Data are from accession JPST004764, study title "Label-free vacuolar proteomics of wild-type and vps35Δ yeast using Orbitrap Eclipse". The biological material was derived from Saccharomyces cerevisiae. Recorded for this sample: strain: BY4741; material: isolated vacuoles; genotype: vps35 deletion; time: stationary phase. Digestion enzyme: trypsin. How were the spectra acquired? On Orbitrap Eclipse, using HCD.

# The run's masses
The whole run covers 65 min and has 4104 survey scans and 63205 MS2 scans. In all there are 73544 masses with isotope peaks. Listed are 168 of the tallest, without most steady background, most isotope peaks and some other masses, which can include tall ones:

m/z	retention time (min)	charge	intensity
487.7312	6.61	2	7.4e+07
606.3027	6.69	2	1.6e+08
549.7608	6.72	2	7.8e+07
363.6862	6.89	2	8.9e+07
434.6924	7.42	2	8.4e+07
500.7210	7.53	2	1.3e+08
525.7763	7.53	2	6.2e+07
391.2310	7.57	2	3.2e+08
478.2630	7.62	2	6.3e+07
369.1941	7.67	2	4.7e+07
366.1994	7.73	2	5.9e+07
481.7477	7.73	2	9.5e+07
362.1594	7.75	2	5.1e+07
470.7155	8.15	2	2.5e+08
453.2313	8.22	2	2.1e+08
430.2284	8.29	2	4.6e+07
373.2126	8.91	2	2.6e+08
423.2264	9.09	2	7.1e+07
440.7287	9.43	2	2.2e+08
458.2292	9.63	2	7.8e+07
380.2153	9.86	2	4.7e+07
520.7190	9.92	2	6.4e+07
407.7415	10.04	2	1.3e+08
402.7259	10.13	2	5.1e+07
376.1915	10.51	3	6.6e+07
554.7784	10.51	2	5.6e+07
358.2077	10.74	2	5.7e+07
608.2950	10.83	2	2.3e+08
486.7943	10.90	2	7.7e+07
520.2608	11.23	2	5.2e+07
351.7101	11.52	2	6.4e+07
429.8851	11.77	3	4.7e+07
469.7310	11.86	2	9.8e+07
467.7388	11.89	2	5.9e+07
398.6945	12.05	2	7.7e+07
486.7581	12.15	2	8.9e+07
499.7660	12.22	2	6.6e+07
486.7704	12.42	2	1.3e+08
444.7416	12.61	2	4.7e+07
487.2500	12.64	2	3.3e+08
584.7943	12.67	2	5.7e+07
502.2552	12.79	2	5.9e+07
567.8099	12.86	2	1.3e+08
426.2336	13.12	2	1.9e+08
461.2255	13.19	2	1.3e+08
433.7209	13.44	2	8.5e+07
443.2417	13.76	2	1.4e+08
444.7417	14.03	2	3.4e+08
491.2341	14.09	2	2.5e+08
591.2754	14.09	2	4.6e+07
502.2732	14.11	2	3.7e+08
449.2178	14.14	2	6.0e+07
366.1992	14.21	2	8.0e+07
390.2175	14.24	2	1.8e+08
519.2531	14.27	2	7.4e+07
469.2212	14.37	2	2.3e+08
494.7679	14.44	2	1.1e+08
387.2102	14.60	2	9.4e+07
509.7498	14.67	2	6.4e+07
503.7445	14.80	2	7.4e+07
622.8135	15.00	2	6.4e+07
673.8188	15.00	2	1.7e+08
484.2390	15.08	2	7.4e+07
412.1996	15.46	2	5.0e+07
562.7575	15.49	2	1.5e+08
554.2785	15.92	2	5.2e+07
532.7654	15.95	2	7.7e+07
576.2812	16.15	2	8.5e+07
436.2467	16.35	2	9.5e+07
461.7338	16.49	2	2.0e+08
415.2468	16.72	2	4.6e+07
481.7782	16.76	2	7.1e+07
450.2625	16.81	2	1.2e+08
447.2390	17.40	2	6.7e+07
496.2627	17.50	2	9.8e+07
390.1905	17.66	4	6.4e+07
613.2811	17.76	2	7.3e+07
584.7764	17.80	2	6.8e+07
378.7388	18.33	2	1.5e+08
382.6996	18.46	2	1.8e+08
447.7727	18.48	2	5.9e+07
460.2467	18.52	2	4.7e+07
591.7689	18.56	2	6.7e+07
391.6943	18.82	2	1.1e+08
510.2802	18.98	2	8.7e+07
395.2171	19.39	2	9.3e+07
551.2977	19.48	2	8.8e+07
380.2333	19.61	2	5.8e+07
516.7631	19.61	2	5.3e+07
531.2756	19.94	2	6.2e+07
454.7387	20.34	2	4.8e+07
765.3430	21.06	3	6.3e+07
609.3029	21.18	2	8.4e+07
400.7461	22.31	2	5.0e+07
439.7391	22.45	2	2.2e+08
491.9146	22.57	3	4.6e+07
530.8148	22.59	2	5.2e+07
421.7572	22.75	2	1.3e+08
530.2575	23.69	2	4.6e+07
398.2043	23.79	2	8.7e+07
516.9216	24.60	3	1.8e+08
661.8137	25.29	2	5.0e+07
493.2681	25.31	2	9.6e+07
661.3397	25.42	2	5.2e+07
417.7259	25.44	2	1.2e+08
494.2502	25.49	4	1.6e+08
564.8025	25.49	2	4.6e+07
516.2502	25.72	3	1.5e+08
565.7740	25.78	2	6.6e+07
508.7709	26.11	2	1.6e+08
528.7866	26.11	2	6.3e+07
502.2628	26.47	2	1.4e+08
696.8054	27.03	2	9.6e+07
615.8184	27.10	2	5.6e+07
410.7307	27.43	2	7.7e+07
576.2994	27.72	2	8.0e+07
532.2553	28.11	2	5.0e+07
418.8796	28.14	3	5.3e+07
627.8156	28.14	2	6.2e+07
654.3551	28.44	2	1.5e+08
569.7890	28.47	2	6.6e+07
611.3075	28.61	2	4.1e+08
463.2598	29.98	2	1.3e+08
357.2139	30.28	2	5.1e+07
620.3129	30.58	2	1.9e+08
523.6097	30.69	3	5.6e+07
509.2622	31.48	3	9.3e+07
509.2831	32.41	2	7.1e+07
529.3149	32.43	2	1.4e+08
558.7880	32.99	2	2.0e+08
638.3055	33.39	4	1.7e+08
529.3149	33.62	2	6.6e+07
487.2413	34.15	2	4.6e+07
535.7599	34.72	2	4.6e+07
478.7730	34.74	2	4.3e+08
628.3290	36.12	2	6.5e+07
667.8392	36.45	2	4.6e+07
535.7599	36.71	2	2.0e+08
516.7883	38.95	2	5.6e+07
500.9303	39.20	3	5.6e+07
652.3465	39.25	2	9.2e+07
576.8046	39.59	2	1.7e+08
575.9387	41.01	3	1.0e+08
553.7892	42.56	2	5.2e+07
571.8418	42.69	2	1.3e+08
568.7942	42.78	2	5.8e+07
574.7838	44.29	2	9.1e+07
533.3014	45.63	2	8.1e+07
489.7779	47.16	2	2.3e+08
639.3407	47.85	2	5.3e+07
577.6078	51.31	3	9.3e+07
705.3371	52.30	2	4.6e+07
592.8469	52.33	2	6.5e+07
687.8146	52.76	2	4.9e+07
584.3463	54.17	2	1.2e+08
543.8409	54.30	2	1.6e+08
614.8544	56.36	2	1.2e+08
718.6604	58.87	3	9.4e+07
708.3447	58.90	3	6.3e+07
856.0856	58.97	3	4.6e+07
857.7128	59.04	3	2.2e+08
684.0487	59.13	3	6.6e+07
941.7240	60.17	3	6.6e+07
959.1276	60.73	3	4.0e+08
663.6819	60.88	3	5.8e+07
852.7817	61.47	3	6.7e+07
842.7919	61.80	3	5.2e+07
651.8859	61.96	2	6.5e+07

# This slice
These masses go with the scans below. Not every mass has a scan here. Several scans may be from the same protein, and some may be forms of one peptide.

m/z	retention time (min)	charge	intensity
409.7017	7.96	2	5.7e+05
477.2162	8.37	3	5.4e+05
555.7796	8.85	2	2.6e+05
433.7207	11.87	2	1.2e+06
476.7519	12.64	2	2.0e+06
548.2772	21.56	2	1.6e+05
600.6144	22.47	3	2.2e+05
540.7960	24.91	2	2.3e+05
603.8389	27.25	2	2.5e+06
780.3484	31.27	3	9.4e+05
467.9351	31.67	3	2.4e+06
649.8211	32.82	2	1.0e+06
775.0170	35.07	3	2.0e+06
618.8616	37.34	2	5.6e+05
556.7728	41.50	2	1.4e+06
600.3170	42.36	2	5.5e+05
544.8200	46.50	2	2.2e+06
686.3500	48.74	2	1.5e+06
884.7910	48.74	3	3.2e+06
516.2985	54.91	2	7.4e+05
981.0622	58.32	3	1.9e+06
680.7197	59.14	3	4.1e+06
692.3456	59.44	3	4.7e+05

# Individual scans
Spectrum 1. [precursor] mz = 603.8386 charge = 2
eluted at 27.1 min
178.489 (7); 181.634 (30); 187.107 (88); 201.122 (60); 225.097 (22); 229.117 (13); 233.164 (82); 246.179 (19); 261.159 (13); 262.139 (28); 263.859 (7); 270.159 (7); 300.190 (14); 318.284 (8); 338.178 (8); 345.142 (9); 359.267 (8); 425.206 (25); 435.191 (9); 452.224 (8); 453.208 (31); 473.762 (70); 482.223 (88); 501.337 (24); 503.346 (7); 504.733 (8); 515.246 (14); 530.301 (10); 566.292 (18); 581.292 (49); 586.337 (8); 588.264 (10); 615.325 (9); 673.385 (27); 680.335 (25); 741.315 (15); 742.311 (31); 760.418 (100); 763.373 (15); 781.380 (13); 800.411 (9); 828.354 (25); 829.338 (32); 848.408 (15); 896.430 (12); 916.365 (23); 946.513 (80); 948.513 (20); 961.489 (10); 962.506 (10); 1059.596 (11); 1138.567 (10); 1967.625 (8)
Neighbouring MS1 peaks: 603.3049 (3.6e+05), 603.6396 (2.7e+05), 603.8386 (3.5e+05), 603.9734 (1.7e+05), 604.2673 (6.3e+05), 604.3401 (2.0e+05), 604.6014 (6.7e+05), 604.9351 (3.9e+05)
ID: FLK(cm)SGDAALVK (confidence 0.75)
Source protein: Elongation factor 1-alpha (TEF1, P02994), if the peptide is right
Marked peaks: a2 at 233.164, y2 at 246.179, b2 at 261.159, y3 at 359.267, y9^2 at 473.762, y5 at 501.337, y10^2 at 530.301, y7 at 673.385, y8 at 760.418, b8 at 848.408, y9 at 946.513, b9 at 961.489, y10 at 1059.596

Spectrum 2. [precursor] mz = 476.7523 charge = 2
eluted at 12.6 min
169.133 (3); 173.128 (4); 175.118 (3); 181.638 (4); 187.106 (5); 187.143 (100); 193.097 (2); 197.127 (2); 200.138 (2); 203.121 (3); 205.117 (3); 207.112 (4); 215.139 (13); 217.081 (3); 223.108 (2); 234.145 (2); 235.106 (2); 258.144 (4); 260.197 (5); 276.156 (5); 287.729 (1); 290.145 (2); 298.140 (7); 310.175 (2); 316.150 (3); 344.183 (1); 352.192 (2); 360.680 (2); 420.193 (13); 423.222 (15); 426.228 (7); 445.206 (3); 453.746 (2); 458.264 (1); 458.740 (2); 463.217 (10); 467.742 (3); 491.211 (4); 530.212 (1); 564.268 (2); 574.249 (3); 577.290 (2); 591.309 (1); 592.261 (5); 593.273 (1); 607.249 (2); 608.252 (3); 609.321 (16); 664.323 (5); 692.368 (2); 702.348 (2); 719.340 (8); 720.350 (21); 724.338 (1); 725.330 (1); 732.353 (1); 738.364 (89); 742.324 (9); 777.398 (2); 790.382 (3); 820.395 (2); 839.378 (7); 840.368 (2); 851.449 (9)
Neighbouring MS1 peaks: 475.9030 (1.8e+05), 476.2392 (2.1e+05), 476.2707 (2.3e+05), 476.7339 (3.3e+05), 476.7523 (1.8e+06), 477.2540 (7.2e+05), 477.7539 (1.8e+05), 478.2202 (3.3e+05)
ID: TIEK(cm)FEK (confidence 0.75)
Source protein: Elongation factor 1-alpha (TEF1, P02994), if the peptide is right
Marked peaks: a2 at 187.143, b2-18 at 197.127, b2 at 215.139, y2-18 at 258.144, y2 at 276.156, int EK(cm)-18 at 298.140, int EK(cm) at 316.150, b3 at 344.183, y5-18^2 at 360.680, y3 at 423.222, y6^2 at 426.228, int EK(cm)F-18 at 445.206, int EK(cm)F at 463.217, p-18^2 at 467.742, y4-18 at 591.309, int EK(cm)FE at 592.261, y4 at 609.321, y5-18 at 720.350, y5 at 738.364, y6 at 851.449

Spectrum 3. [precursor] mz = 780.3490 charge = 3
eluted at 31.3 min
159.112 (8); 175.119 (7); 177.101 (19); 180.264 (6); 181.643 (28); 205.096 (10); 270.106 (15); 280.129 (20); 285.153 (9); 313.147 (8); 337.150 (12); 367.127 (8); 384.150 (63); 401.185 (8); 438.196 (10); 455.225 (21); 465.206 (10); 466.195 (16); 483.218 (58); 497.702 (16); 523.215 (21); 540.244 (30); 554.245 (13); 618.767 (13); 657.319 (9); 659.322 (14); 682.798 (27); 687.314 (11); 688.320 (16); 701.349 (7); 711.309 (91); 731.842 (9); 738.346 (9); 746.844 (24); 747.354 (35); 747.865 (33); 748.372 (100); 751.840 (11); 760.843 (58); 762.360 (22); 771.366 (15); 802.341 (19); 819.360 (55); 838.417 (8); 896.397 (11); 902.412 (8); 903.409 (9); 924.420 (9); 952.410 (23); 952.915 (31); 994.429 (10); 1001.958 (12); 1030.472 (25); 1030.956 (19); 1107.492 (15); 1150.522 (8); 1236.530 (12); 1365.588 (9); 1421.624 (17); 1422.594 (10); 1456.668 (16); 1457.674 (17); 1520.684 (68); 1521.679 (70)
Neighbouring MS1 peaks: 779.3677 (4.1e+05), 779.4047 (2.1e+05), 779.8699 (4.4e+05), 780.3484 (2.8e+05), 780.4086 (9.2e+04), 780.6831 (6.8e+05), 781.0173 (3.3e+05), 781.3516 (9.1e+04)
ID: SVEM(ox)HHEQLEQGVPGDNVGFN (confidence 0.90)
Source protein: Elongation factor 1-alpha (TEF1, P02994)
Marked peaks: a2 at 159.112, int PGD at 270.106, y2 at 280.129, int QGV at 285.153, y3 at 337.150, int PGDN at 384.150, int PGDNV at 483.218, b8^2 at 497.702, int PGDNVG at 540.244, b9^2 at 554.245, b10^2 at 618.767, b11^2 at 682.798, b12^2 at 711.309, b13-18^2 at 751.840, b13^2 at 760.843, y8-17 at 802.341, y8 at 819.360, b17^2 at 952.410, b17^2 M+1 at 952.915, b18^2 at 1001.958, b19^2 at 1030.472, b9 at 1107.492, b10 at 1236.530, b12 at 1421.624, y14-17 at 1456.668, y14-17 M+1 at 1457.674, b13 at 1520.684, b13 M+1 at 1521.679

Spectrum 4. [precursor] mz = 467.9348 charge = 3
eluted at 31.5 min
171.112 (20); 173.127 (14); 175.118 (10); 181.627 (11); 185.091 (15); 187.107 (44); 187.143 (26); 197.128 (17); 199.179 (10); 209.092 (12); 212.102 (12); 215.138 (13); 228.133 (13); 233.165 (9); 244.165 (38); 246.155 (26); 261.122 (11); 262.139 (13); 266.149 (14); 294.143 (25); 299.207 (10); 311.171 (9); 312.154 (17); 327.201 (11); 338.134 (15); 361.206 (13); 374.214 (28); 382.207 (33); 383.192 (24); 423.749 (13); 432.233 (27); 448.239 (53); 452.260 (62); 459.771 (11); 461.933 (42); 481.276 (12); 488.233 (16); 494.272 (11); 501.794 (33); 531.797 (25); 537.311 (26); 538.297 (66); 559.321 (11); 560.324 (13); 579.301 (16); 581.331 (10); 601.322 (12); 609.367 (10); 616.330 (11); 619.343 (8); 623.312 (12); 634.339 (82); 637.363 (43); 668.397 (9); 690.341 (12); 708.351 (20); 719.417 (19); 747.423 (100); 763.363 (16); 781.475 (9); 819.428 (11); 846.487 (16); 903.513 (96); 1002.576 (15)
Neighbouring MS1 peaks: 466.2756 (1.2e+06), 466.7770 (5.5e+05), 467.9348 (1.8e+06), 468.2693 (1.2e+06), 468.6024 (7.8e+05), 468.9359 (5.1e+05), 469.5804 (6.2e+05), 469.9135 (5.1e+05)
ID: QTVAVGVIK(cm)SVDK (confidence 0.75)
Source protein: Elongation factor 1-alpha (TEF1, P02994), if the peptide is right
Marked peaks: int VA at 171.112, int SV at 187.107, b2-18 at 212.102, int AVG at 228.133, y2 at 262.139, b3-18 at 311.171, b3-17 at 312.154, int VAVG at 327.201, y3 at 361.206, y6^2 at 374.214, b4-18 at 382.207, b4-17 at 383.192, y7^2 at 423.749, y4 at 448.239, y8^2 at 452.260, p-18^3 at 461.933, b5-18 at 481.276, int K(cm)SVD at 488.233, y9^2 at 501.794, y10^2 at 537.311, b6-18 at 538.297, y5-18 at 616.330, b12-18^2 at 619.343, y5 at 634.339, y12^2 at 637.363, y6 at 747.423, y7 at 846.487, y8 at 903.513, y9 at 1002.576

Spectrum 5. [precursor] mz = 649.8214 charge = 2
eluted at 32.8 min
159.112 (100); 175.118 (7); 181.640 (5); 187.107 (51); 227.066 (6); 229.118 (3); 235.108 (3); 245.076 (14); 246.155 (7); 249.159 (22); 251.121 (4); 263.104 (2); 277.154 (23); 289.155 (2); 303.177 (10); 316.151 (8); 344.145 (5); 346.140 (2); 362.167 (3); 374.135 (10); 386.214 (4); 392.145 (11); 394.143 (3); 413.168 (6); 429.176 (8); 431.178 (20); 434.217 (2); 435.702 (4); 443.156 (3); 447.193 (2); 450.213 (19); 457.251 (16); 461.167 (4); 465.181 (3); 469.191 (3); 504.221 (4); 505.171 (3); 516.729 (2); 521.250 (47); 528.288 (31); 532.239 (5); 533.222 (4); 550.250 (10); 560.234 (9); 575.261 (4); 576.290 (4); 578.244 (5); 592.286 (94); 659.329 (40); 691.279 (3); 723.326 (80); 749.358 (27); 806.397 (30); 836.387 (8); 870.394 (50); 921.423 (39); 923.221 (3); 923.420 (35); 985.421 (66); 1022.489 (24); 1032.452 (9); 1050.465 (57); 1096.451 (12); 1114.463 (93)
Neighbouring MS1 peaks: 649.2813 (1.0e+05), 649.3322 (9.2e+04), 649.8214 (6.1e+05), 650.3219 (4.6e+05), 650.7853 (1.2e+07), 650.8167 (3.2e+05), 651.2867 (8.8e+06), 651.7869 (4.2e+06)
ID: LYVSSPGSFDAR (confidence 0.90)
Source protein: Uncharacterized protein YJL132W (YJL132W, P47014)
Marked peaks: y1 at 175.118, y2 at 246.155, a2 at 249.159, b2 at 277.154, y7 at 749.358, y8 at 836.387, y9 at 923.420, y10 at 1022.489

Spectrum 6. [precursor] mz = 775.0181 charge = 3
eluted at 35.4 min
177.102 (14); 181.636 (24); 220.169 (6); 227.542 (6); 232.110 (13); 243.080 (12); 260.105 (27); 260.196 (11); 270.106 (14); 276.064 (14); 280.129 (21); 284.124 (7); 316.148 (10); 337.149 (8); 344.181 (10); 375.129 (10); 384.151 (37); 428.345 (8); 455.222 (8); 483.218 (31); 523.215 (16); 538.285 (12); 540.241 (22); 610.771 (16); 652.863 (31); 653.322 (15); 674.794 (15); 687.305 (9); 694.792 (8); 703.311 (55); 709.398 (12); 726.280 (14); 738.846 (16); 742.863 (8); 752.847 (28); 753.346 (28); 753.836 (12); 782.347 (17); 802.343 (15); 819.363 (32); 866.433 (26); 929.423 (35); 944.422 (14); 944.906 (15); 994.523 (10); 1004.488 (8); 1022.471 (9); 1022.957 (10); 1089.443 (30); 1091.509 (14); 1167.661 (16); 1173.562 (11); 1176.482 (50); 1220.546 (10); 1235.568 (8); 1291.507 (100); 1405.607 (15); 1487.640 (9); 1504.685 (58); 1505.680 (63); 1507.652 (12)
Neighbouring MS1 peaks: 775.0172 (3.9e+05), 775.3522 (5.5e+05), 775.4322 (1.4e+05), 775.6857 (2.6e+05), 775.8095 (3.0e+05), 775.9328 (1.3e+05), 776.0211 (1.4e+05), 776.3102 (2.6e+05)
Against scan 3, the neutral mass is about 15.99 Da lighter. The peaks in common include scan 3's y2, y3 and y8. Moved by the same mass, divided by the ion's charge: scan 3's b9 to 1091.509, b10 to 1220.546, b10^2 to 610.771, b11^2 to 674.794, b12 to 1405.607.
ID: SVEMHHEQLEQGVPGDNVGFN (confidence 0.90)
Source protein: Elongation factor 1-alpha (TEF1, P02994)
Marked peaks: int PGD at 270.106, y2 at 280.129, b3 at 316.148, y3 at 337.149, int PGDN at 384.151, int PGDNV at 483.218, int PGDNVG at 540.241, b10^2 at 610.771, b11^2 at 674.794, b12-17^2 at 694.792, b12^2 at 703.311, b13^2 at 752.847, b13^2 M+1 at 753.346, y8-17 at 802.343, y8 at 819.363, b17^2 at 944.422, b19^2 at 1022.471, b9 at 1091.509, b10 at 1220.546, b12 at 1405.607, b13-17 at 1487.640, b13 at 1504.685, b13 M+1 at 1505.680

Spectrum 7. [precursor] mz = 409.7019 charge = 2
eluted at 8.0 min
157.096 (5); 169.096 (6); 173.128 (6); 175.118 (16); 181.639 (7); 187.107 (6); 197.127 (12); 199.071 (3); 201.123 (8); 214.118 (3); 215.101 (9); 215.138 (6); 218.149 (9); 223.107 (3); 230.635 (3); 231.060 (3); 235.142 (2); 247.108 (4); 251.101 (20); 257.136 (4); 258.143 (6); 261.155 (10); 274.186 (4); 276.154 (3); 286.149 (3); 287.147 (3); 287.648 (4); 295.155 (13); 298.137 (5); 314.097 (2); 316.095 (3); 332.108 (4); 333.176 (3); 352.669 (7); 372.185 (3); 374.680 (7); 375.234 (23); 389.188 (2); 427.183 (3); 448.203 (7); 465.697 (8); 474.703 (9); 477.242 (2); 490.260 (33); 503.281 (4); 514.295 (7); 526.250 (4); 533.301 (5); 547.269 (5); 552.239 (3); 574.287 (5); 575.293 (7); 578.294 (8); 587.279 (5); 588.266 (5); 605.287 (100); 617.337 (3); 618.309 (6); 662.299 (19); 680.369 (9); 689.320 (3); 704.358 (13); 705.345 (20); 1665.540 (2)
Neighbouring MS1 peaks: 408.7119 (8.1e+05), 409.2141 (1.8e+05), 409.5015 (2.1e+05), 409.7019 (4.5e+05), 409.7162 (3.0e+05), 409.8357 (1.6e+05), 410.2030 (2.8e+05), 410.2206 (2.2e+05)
ID: GGVDDTVR (confidence 0.99)
Source protein: Tyrosine-protein phosphatase 1 (PTP1, P25044)
Marked peaks: y1 at 175.118, b3 at 214.118, y2 at 274.186, int DDT-18 at 314.097, int DDT at 332.108, y7-18^2 at 372.185, y3 at 375.234, y4 at 490.260, y5-18 at 587.279, y5-17 at 588.266, y5 at 605.287, y6 at 704.358

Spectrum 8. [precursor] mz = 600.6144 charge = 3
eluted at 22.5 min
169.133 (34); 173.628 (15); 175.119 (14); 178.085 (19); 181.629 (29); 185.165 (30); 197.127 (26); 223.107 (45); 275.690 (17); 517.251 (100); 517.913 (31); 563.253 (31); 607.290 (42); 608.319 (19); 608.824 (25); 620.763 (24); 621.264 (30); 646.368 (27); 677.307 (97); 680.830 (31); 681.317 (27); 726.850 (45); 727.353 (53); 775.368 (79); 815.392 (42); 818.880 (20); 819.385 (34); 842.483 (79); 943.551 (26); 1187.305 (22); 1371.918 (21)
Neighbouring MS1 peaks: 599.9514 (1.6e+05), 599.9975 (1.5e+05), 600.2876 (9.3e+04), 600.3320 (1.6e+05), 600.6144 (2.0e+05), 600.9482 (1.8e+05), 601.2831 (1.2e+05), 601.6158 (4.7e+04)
ID: YSPVLDC(cam)HTAHIAC(cam)R (confidence 0.99)
Source protein: Elongation factor 1-alpha (TEF1, P02994)
Marked peaks: y1 at 175.119, a2 at 223.107, y13^3 at 517.251, y9^2 at 563.253, y10^2 at 620.763, y10^2 M+1 at 621.264, y11^2 at 677.307, y12^2 at 726.850, y6 at 727.353, y13^2 at 775.368, y14^2 at 818.880, y14^2 M+1 at 819.385

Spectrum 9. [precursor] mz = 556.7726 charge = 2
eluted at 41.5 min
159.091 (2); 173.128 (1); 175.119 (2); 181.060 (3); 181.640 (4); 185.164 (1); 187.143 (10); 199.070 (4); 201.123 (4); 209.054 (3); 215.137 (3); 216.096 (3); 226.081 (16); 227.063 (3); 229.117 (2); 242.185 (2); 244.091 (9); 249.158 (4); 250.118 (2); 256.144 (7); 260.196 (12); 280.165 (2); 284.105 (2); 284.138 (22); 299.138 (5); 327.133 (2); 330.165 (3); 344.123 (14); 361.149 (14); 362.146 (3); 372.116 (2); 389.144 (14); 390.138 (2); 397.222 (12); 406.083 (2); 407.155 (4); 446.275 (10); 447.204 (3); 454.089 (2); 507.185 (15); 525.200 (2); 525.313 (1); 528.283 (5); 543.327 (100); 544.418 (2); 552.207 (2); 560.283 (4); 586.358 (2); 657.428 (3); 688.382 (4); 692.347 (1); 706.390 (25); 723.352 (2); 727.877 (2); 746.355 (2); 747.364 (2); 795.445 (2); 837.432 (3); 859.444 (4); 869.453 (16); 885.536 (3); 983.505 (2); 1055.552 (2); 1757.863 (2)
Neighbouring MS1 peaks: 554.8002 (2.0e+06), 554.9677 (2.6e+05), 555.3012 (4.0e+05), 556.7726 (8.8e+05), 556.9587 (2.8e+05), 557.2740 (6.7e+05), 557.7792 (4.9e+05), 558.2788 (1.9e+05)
ID: ENYYPWLK (confidence 0.99)
Source protein: Uncharacterized protein YJL132W (YJL132W, P47014)
Marked peaks: immonium W at 159.091, a2 at 216.096, b2-18 at 226.081, b2-17 at 227.063, y2-18 at 242.185, b2 at 244.091, int PW-28 at 256.144, y2 at 260.196, int PW at 284.138, int YY-28 at 299.138, int YY at 327.133, b3-18 at 389.144, int PWL at 397.222, b3 at 407.155, y3 at 446.275, int YPW at 447.204, y4-18 at 525.313, y4 at 543.327, b4-18 at 552.207, int YPWL at 560.283, y5 at 706.390, y6 at 869.453

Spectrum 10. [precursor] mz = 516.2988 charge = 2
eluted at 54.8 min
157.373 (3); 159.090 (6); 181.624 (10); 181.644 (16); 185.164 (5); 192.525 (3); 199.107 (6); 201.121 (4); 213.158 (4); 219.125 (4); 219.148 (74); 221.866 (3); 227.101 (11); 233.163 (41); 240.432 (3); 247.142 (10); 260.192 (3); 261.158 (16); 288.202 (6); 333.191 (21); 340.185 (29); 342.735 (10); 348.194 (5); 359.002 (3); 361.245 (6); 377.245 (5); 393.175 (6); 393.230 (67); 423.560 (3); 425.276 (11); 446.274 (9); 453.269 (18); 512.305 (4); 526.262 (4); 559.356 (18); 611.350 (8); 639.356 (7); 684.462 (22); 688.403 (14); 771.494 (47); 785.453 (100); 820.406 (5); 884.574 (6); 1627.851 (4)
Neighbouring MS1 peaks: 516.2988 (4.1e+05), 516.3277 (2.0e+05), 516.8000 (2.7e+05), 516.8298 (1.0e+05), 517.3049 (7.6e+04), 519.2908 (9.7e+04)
ID: VFPELIWK (confidence 0.99)
Source protein: Alkaline ceramidase YPC1 (YPC1, P38298)
Marked peaks: immonium W at 159.090, int PE-28 at 199.107, a2 at 219.148, int PE at 227.101, b2 at 247.142, y2 at 333.191, int PEL at 340.185, y6^2 at 393.230, y3 at 446.274, int PELI at 453.269, y4 at 559.356, y5 at 688.403, y6 at 785.453
Probable second peptide in the scan: FLSPLLTLK/2 at m/z 516.33, with b2 at 261.158, y3 at 361.245, y6 at 684.462, y7 at 771.494, y8 at 884.574

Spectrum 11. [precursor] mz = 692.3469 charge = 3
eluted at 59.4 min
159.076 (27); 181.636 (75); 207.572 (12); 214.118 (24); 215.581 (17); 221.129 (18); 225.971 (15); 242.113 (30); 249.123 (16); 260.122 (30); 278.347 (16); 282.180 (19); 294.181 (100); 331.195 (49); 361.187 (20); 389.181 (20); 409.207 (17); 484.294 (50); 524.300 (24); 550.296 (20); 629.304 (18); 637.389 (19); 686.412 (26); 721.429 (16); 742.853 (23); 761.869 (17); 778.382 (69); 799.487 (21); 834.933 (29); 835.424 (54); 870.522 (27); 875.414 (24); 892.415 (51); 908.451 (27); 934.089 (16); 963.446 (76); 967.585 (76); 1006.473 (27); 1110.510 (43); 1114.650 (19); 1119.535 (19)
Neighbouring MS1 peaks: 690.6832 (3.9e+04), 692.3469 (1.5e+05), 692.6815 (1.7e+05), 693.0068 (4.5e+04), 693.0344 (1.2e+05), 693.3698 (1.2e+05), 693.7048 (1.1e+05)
ID: TGTFIALDHLMHDTLDFK (confidence 0.99)
Source protein: Tyrosine-protein phosphatase 1 (PTP1, P25044)
Marked peaks: b2 at 159.076, b3-18 at 242.113, b3 at 260.122, y2 at 294.181, b4-18 at 389.181, y3 at 409.207, y12^2 at 742.853, y13^2 at 778.382, y14^2 at 834.933, y7 at 875.414, y15^2 at 908.451, y8 at 1006.473, y9 at 1119.535

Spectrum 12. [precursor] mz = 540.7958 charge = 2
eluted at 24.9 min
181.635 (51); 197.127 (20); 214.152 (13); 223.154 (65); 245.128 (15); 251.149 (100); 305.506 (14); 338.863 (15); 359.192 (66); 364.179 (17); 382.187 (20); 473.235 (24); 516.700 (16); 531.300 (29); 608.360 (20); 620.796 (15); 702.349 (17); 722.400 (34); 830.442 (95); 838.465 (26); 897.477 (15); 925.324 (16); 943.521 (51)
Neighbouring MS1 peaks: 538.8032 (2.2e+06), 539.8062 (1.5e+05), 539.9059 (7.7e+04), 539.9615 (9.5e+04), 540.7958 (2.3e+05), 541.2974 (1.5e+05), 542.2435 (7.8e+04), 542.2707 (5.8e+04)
ID: HLMLINPDK (confidence 0.99)
Source protein: Uncharacterized protein YJL132W (YJL132W, P47014)
Marked peaks: a2 at 223.154, b2 at 251.149, y3 at 359.192, b3-18 at 364.179, b3 at 382.187, y4 at 473.235, b5 at 608.360, b6 at 722.400, y7 at 830.442, y8 at 943.521

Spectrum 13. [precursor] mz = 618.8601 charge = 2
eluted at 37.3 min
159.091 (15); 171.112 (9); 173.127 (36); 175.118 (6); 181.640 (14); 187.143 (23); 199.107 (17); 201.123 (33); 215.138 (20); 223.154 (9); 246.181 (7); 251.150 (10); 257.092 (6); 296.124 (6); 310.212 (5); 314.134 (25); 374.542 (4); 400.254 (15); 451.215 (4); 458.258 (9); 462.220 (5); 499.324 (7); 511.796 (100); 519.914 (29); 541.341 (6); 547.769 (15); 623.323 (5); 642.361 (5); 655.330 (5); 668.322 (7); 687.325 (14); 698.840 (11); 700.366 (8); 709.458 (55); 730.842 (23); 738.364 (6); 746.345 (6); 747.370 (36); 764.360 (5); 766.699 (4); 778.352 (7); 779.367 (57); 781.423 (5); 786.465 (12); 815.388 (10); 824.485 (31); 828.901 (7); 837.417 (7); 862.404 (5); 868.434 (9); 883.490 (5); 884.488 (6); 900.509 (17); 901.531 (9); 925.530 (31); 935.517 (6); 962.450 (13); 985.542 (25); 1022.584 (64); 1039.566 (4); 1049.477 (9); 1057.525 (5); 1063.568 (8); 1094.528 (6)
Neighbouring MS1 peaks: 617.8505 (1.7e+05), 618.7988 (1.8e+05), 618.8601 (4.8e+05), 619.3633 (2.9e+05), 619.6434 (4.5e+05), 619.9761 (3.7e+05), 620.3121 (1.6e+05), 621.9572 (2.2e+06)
ID: LTPTDPLVGPVK (confidence 0.99)
Source protein: Tyrosine-protein phosphatase 1 (PTP1, P25044)
Marked peaks: a2 at 187.143, b2 at 215.138, y2 at 246.181, int PTD-18 at 296.124, int PLV at 310.212, int PTD at 314.134, y4 at 400.254, y5 at 499.324, y10^2 at 511.796, y7 at 709.458, y8 at 824.485, y9 at 925.530, y10 at 1022.584

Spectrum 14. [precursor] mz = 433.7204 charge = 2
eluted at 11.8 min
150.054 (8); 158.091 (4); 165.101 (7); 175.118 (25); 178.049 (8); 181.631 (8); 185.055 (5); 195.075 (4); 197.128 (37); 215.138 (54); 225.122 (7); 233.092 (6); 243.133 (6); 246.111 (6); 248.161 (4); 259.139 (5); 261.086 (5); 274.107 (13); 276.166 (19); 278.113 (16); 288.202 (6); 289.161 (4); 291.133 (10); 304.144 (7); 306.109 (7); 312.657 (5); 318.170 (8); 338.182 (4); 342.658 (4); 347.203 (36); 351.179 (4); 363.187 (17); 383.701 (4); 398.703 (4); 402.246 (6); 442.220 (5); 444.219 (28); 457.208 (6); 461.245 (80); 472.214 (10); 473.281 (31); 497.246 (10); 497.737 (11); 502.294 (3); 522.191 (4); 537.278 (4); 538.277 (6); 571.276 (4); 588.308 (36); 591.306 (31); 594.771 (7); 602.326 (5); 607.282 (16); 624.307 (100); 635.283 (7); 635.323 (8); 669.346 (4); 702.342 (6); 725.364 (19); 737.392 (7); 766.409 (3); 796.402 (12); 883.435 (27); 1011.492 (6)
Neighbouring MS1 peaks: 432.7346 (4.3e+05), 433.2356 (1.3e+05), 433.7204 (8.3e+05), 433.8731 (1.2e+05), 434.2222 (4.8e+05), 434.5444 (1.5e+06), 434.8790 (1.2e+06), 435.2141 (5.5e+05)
ID: ELYNATR (confidence 0.99)
Source protein: Non-histone chromosomal protein 6B (NHP6B, P11633)
Marked peaks: y1-17 at 158.091, y1 at 175.118, a2 at 215.138, b2-18 at 225.122, b2 at 243.133, y2-17 at 259.139, y2 at 276.166, int YN at 278.113, y5-17^2 at 304.144, y5^2 at 312.657, y3 at 347.203, y4-17 at 444.219, y4 at 461.245, y5-17 at 607.282, y5 at 624.307, y6 at 737.392

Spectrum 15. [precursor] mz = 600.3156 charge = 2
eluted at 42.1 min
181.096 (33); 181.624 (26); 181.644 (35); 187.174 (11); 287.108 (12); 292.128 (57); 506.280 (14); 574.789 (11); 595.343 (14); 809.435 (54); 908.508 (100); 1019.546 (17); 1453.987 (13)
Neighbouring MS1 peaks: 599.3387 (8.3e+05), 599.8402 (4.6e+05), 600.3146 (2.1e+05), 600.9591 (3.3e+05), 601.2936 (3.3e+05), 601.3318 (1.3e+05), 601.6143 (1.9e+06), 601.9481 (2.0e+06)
ID: YQVVDISTFK (confidence 0.90)
Source protein: Uncharacterized protein YJL132W (YJL132W, P47014)
Marked peaks: b2 at 292.128, y5 at 595.343, y7 at 809.435, y8 at 908.508, y9-17 at 1019.546

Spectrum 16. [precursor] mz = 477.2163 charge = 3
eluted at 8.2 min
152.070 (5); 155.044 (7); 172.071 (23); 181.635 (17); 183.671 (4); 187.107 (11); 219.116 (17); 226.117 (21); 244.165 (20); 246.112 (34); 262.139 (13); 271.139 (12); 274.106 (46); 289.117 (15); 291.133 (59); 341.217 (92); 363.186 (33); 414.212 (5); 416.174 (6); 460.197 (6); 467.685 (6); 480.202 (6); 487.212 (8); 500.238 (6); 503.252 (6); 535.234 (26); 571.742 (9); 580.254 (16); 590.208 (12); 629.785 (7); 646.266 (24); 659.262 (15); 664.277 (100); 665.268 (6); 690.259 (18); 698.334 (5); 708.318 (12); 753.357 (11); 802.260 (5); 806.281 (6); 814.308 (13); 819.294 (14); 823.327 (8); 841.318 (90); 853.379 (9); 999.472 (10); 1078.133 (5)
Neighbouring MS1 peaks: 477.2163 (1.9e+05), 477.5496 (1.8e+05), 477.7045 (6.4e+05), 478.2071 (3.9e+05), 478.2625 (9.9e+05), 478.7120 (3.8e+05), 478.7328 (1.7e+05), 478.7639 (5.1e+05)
ID: GNVC(cam)GDAK(cm)NDPPK (confidence 0.70)
Source protein: Elongation factor 1-alpha (TEF1, P02994), if the peptide is right
Marked peaks: b2-17 at 155.044, b2 at 172.071, y2 at 244.165, b3 at 271.139, y3 at 341.217, y7^2 at 414.212, int K(cm)ND at 416.174, int DAK(cm)N at 487.212, y9^2 at 500.238, y10-17^2 at 571.742, y10^2 at 580.254, y11^2 at 629.785, y9 at 999.472

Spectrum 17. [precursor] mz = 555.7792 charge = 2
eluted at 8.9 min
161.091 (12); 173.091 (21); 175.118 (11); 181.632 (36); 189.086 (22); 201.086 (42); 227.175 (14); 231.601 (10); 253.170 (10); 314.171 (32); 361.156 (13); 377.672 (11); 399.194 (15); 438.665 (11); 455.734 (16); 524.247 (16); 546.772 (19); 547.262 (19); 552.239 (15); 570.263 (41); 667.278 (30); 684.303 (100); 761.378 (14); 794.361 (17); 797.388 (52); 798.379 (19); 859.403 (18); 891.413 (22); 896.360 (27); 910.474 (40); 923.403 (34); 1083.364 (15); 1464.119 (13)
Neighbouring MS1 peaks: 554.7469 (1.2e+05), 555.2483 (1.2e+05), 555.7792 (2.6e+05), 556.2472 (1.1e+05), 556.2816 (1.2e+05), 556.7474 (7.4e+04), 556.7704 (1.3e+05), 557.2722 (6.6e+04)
ID: EALLNGDNHK (confidence 0.90)
Source protein: Alkaline ceramidase YPC1 (YPC1, P38298)
Marked peaks: a2 at 173.091, b2 at 201.086, int LL at 227.175, b3 at 314.171, y7^2 at 399.194, y8^2 at 455.734, p-18^2 at 546.772, p-17^2 at 547.262, y5 at 570.263, y6-17 at 667.278, y6 at 684.303, y7 at 797.388, y8 at 910.474

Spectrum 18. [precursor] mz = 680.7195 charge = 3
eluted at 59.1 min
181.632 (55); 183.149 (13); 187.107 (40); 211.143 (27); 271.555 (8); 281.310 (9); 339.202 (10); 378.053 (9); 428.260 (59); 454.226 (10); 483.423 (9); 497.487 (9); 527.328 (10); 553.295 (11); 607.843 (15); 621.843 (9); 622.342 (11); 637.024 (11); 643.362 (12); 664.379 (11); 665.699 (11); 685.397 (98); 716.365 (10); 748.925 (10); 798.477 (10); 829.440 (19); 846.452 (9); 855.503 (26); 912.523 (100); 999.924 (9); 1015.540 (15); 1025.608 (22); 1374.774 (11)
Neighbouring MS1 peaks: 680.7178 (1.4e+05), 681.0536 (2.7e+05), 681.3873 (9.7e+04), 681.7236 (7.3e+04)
ID: LPLQDVYK(cm)IGGIGTVPVGR (confidence 0.75)
Source protein: Elongation factor 1-alpha (TEF1, P02994), if the peptide is right
Marked peaks: a2 at 183.149, b2 at 211.143, int PLQ at 339.202, y4 at 428.260, int PLQD at 454.226, y5 at 527.328, int PLQDV at 553.295, b11^2 at 621.843, b11^2 M+1 at 622.342, y7 at 685.397, y8 at 798.477, b7 at 829.440, y9 at 855.503, y10 at 912.523, b8 at 1015.540, y11 at 1025.608, y13 at 1374.774

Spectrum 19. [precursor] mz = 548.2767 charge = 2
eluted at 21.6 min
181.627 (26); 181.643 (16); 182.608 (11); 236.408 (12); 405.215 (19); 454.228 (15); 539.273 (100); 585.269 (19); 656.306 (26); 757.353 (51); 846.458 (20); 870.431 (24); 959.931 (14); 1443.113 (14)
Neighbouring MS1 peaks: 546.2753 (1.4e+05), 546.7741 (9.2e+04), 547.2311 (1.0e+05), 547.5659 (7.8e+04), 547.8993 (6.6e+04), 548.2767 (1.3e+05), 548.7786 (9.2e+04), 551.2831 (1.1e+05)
ID: QPITAMYGSK (confidence 0.99)
Source protein: Uncharacterized protein YJL132W (YJL132W, P47014)
Marked peaks: y4 at 454.228, p-18^2 at 539.273, y5 at 585.269, y6 at 656.306, y7 at 757.353, y8 at 870.431

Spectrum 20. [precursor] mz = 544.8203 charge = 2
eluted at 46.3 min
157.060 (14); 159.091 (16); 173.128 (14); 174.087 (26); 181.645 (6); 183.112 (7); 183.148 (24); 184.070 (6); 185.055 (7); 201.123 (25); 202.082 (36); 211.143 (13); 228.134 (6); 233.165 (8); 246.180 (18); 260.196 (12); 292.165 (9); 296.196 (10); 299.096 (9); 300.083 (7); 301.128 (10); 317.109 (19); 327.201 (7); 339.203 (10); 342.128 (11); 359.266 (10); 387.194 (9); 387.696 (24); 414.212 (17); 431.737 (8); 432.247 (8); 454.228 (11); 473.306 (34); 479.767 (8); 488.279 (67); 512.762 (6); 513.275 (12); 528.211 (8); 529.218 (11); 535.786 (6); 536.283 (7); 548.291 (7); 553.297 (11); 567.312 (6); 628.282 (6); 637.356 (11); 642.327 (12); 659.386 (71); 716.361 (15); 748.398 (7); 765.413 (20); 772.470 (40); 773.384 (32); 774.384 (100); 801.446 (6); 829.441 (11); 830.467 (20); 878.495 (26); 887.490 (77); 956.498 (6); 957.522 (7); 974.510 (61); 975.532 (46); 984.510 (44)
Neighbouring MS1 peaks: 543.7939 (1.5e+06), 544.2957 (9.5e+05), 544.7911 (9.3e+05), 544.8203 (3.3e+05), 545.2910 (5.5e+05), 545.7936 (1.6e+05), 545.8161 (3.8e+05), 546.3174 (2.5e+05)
ID: LPLQDVYKI (confidence 0.99)
Source protein: Elongation factor 1-alpha (TEF1, P02994)
Marked peaks: a2 at 183.148, b2 at 211.143, y2 at 260.196, int PLQ at 339.203, int PLQD at 454.228, y8-17^2 at 479.767, y8^2 at 488.279, int PLQDV at 553.297, b5 at 567.312, y5 at 637.356, int PLQDVY at 716.361, y6 at 765.413, a7 at 801.446, b7 at 829.441, y7 at 878.495

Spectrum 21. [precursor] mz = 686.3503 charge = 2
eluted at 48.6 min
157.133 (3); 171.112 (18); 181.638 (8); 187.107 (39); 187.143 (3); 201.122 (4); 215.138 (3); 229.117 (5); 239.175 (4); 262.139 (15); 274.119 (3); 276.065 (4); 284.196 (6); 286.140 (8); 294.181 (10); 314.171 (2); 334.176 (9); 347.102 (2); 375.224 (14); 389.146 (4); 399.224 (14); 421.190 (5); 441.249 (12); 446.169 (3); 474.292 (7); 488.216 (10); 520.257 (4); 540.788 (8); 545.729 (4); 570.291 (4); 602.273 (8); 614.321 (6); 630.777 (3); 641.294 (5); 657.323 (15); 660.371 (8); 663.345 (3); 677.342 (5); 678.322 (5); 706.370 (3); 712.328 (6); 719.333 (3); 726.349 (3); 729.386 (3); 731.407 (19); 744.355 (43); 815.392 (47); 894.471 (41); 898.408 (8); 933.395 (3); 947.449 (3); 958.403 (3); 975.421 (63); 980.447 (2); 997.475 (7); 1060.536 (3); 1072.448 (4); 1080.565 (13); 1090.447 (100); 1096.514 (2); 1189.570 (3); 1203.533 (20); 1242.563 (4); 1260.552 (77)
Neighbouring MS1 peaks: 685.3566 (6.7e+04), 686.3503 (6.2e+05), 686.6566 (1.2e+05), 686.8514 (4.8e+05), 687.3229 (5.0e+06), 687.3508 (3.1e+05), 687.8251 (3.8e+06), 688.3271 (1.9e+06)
ID: GSFK(cm)YAWVLDK (confidence 0.75)
Source protein: Elongation factor 1-alpha (TEF1, P02994), if the peptide is right
Marked peaks: y2 at 262.139, b3-18 at 274.119, y3 at 375.224, int YAW at 421.190, y4 at 474.292, int YAWV at 520.257, y8^2 at 540.788, y9^2 at 614.321, b5 at 641.294, y5 at 660.371, p-18^2 at 677.342, b6 at 712.328, y6 at 731.407, y7 at 894.471, b7 at 898.408, b8-17 at 980.447, b8 at 997.475, y8 at 1080.565

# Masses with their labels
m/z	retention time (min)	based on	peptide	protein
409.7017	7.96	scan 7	GGVDDTVR	PTP1
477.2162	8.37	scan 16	GNVC(cam)GDAK(cm)NDPPK (uncertain)	TEF1, if the peptide is right
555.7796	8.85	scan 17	EALLNGDNHK	YPC1
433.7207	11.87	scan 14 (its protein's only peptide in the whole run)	ELYNATR	NHP6B (rests on one peptide)
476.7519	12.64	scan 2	TIEK(cm)FEK (uncertain)	TEF1, if the peptide is right
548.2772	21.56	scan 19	QPITAMYGSK	YJL132W
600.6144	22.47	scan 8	YSPVLDC(cam)HTAHIAC(cam)R	TEF1
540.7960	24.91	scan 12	HLMLINPDK	YJL132W
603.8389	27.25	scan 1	FLK(cm)SGDAALVK (uncertain)	TEF1, if the peptide is right
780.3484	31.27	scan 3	SVEM(ox)HHEQLEQGVPGDNVGFN	TEF1
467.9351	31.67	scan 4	QTVAVGVIK(cm)SVDK (uncertain)	TEF1, if the peptide is right
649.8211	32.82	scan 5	LYVSSPGSFDAR	YJL132W
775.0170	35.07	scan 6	SVEMHHEQLEQGVPGDNVGFN	TEF1
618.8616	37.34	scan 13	LTPTDPLVGPVK	PTP1
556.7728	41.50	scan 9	ENYYPWLK	YJL132W
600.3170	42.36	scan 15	YQVVDISTFK	YJL132W
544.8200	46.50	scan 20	LPLQDVYKI	TEF1
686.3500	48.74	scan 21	GSFK(cm)YAWVLDK (uncertain)	TEF1, if the peptide is right
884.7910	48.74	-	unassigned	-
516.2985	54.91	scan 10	VFPELIWK	YPC1
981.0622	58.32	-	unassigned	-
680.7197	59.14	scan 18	LPLQDVYK(cm)IGGIGTVPVGR (uncertain)	TEF1, if the peptide is right
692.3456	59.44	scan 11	TGTFIALDHLMHDTLDFK	PTP1

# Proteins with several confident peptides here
- Scans 3, 6, 8 and 20: 3 peptides of Elongation factor 1-alpha (TEF1, P02994). These scans cover residues 246-254, 289-309 and 355-369 of its 458 residues. Scans 1, 2, 4, 16, 18 and 21 may belong here too.
- Scans 5, 9, 12, 15 and 19: 5 peptides of Uncharacterized protein YJL132W (YJL132W, P47014). These scans cover residues 45-52, 388-397, 491-500, 657-668 and 698-706 of its 750 residues.
- Scans 7, 11 and 13: 3 peptides of Tyrosine-protein phosphatase 1 (PTP1, P25044). These scans cover residues 149-156, 198-209 and 259-276 of its 335 residues.
- Scans 10 and 17: 2 peptides of Alkaline ceramidase YPC1 (YPC1, P38298). These scans cover residues 119-128 and 281-288 of its 316 residues.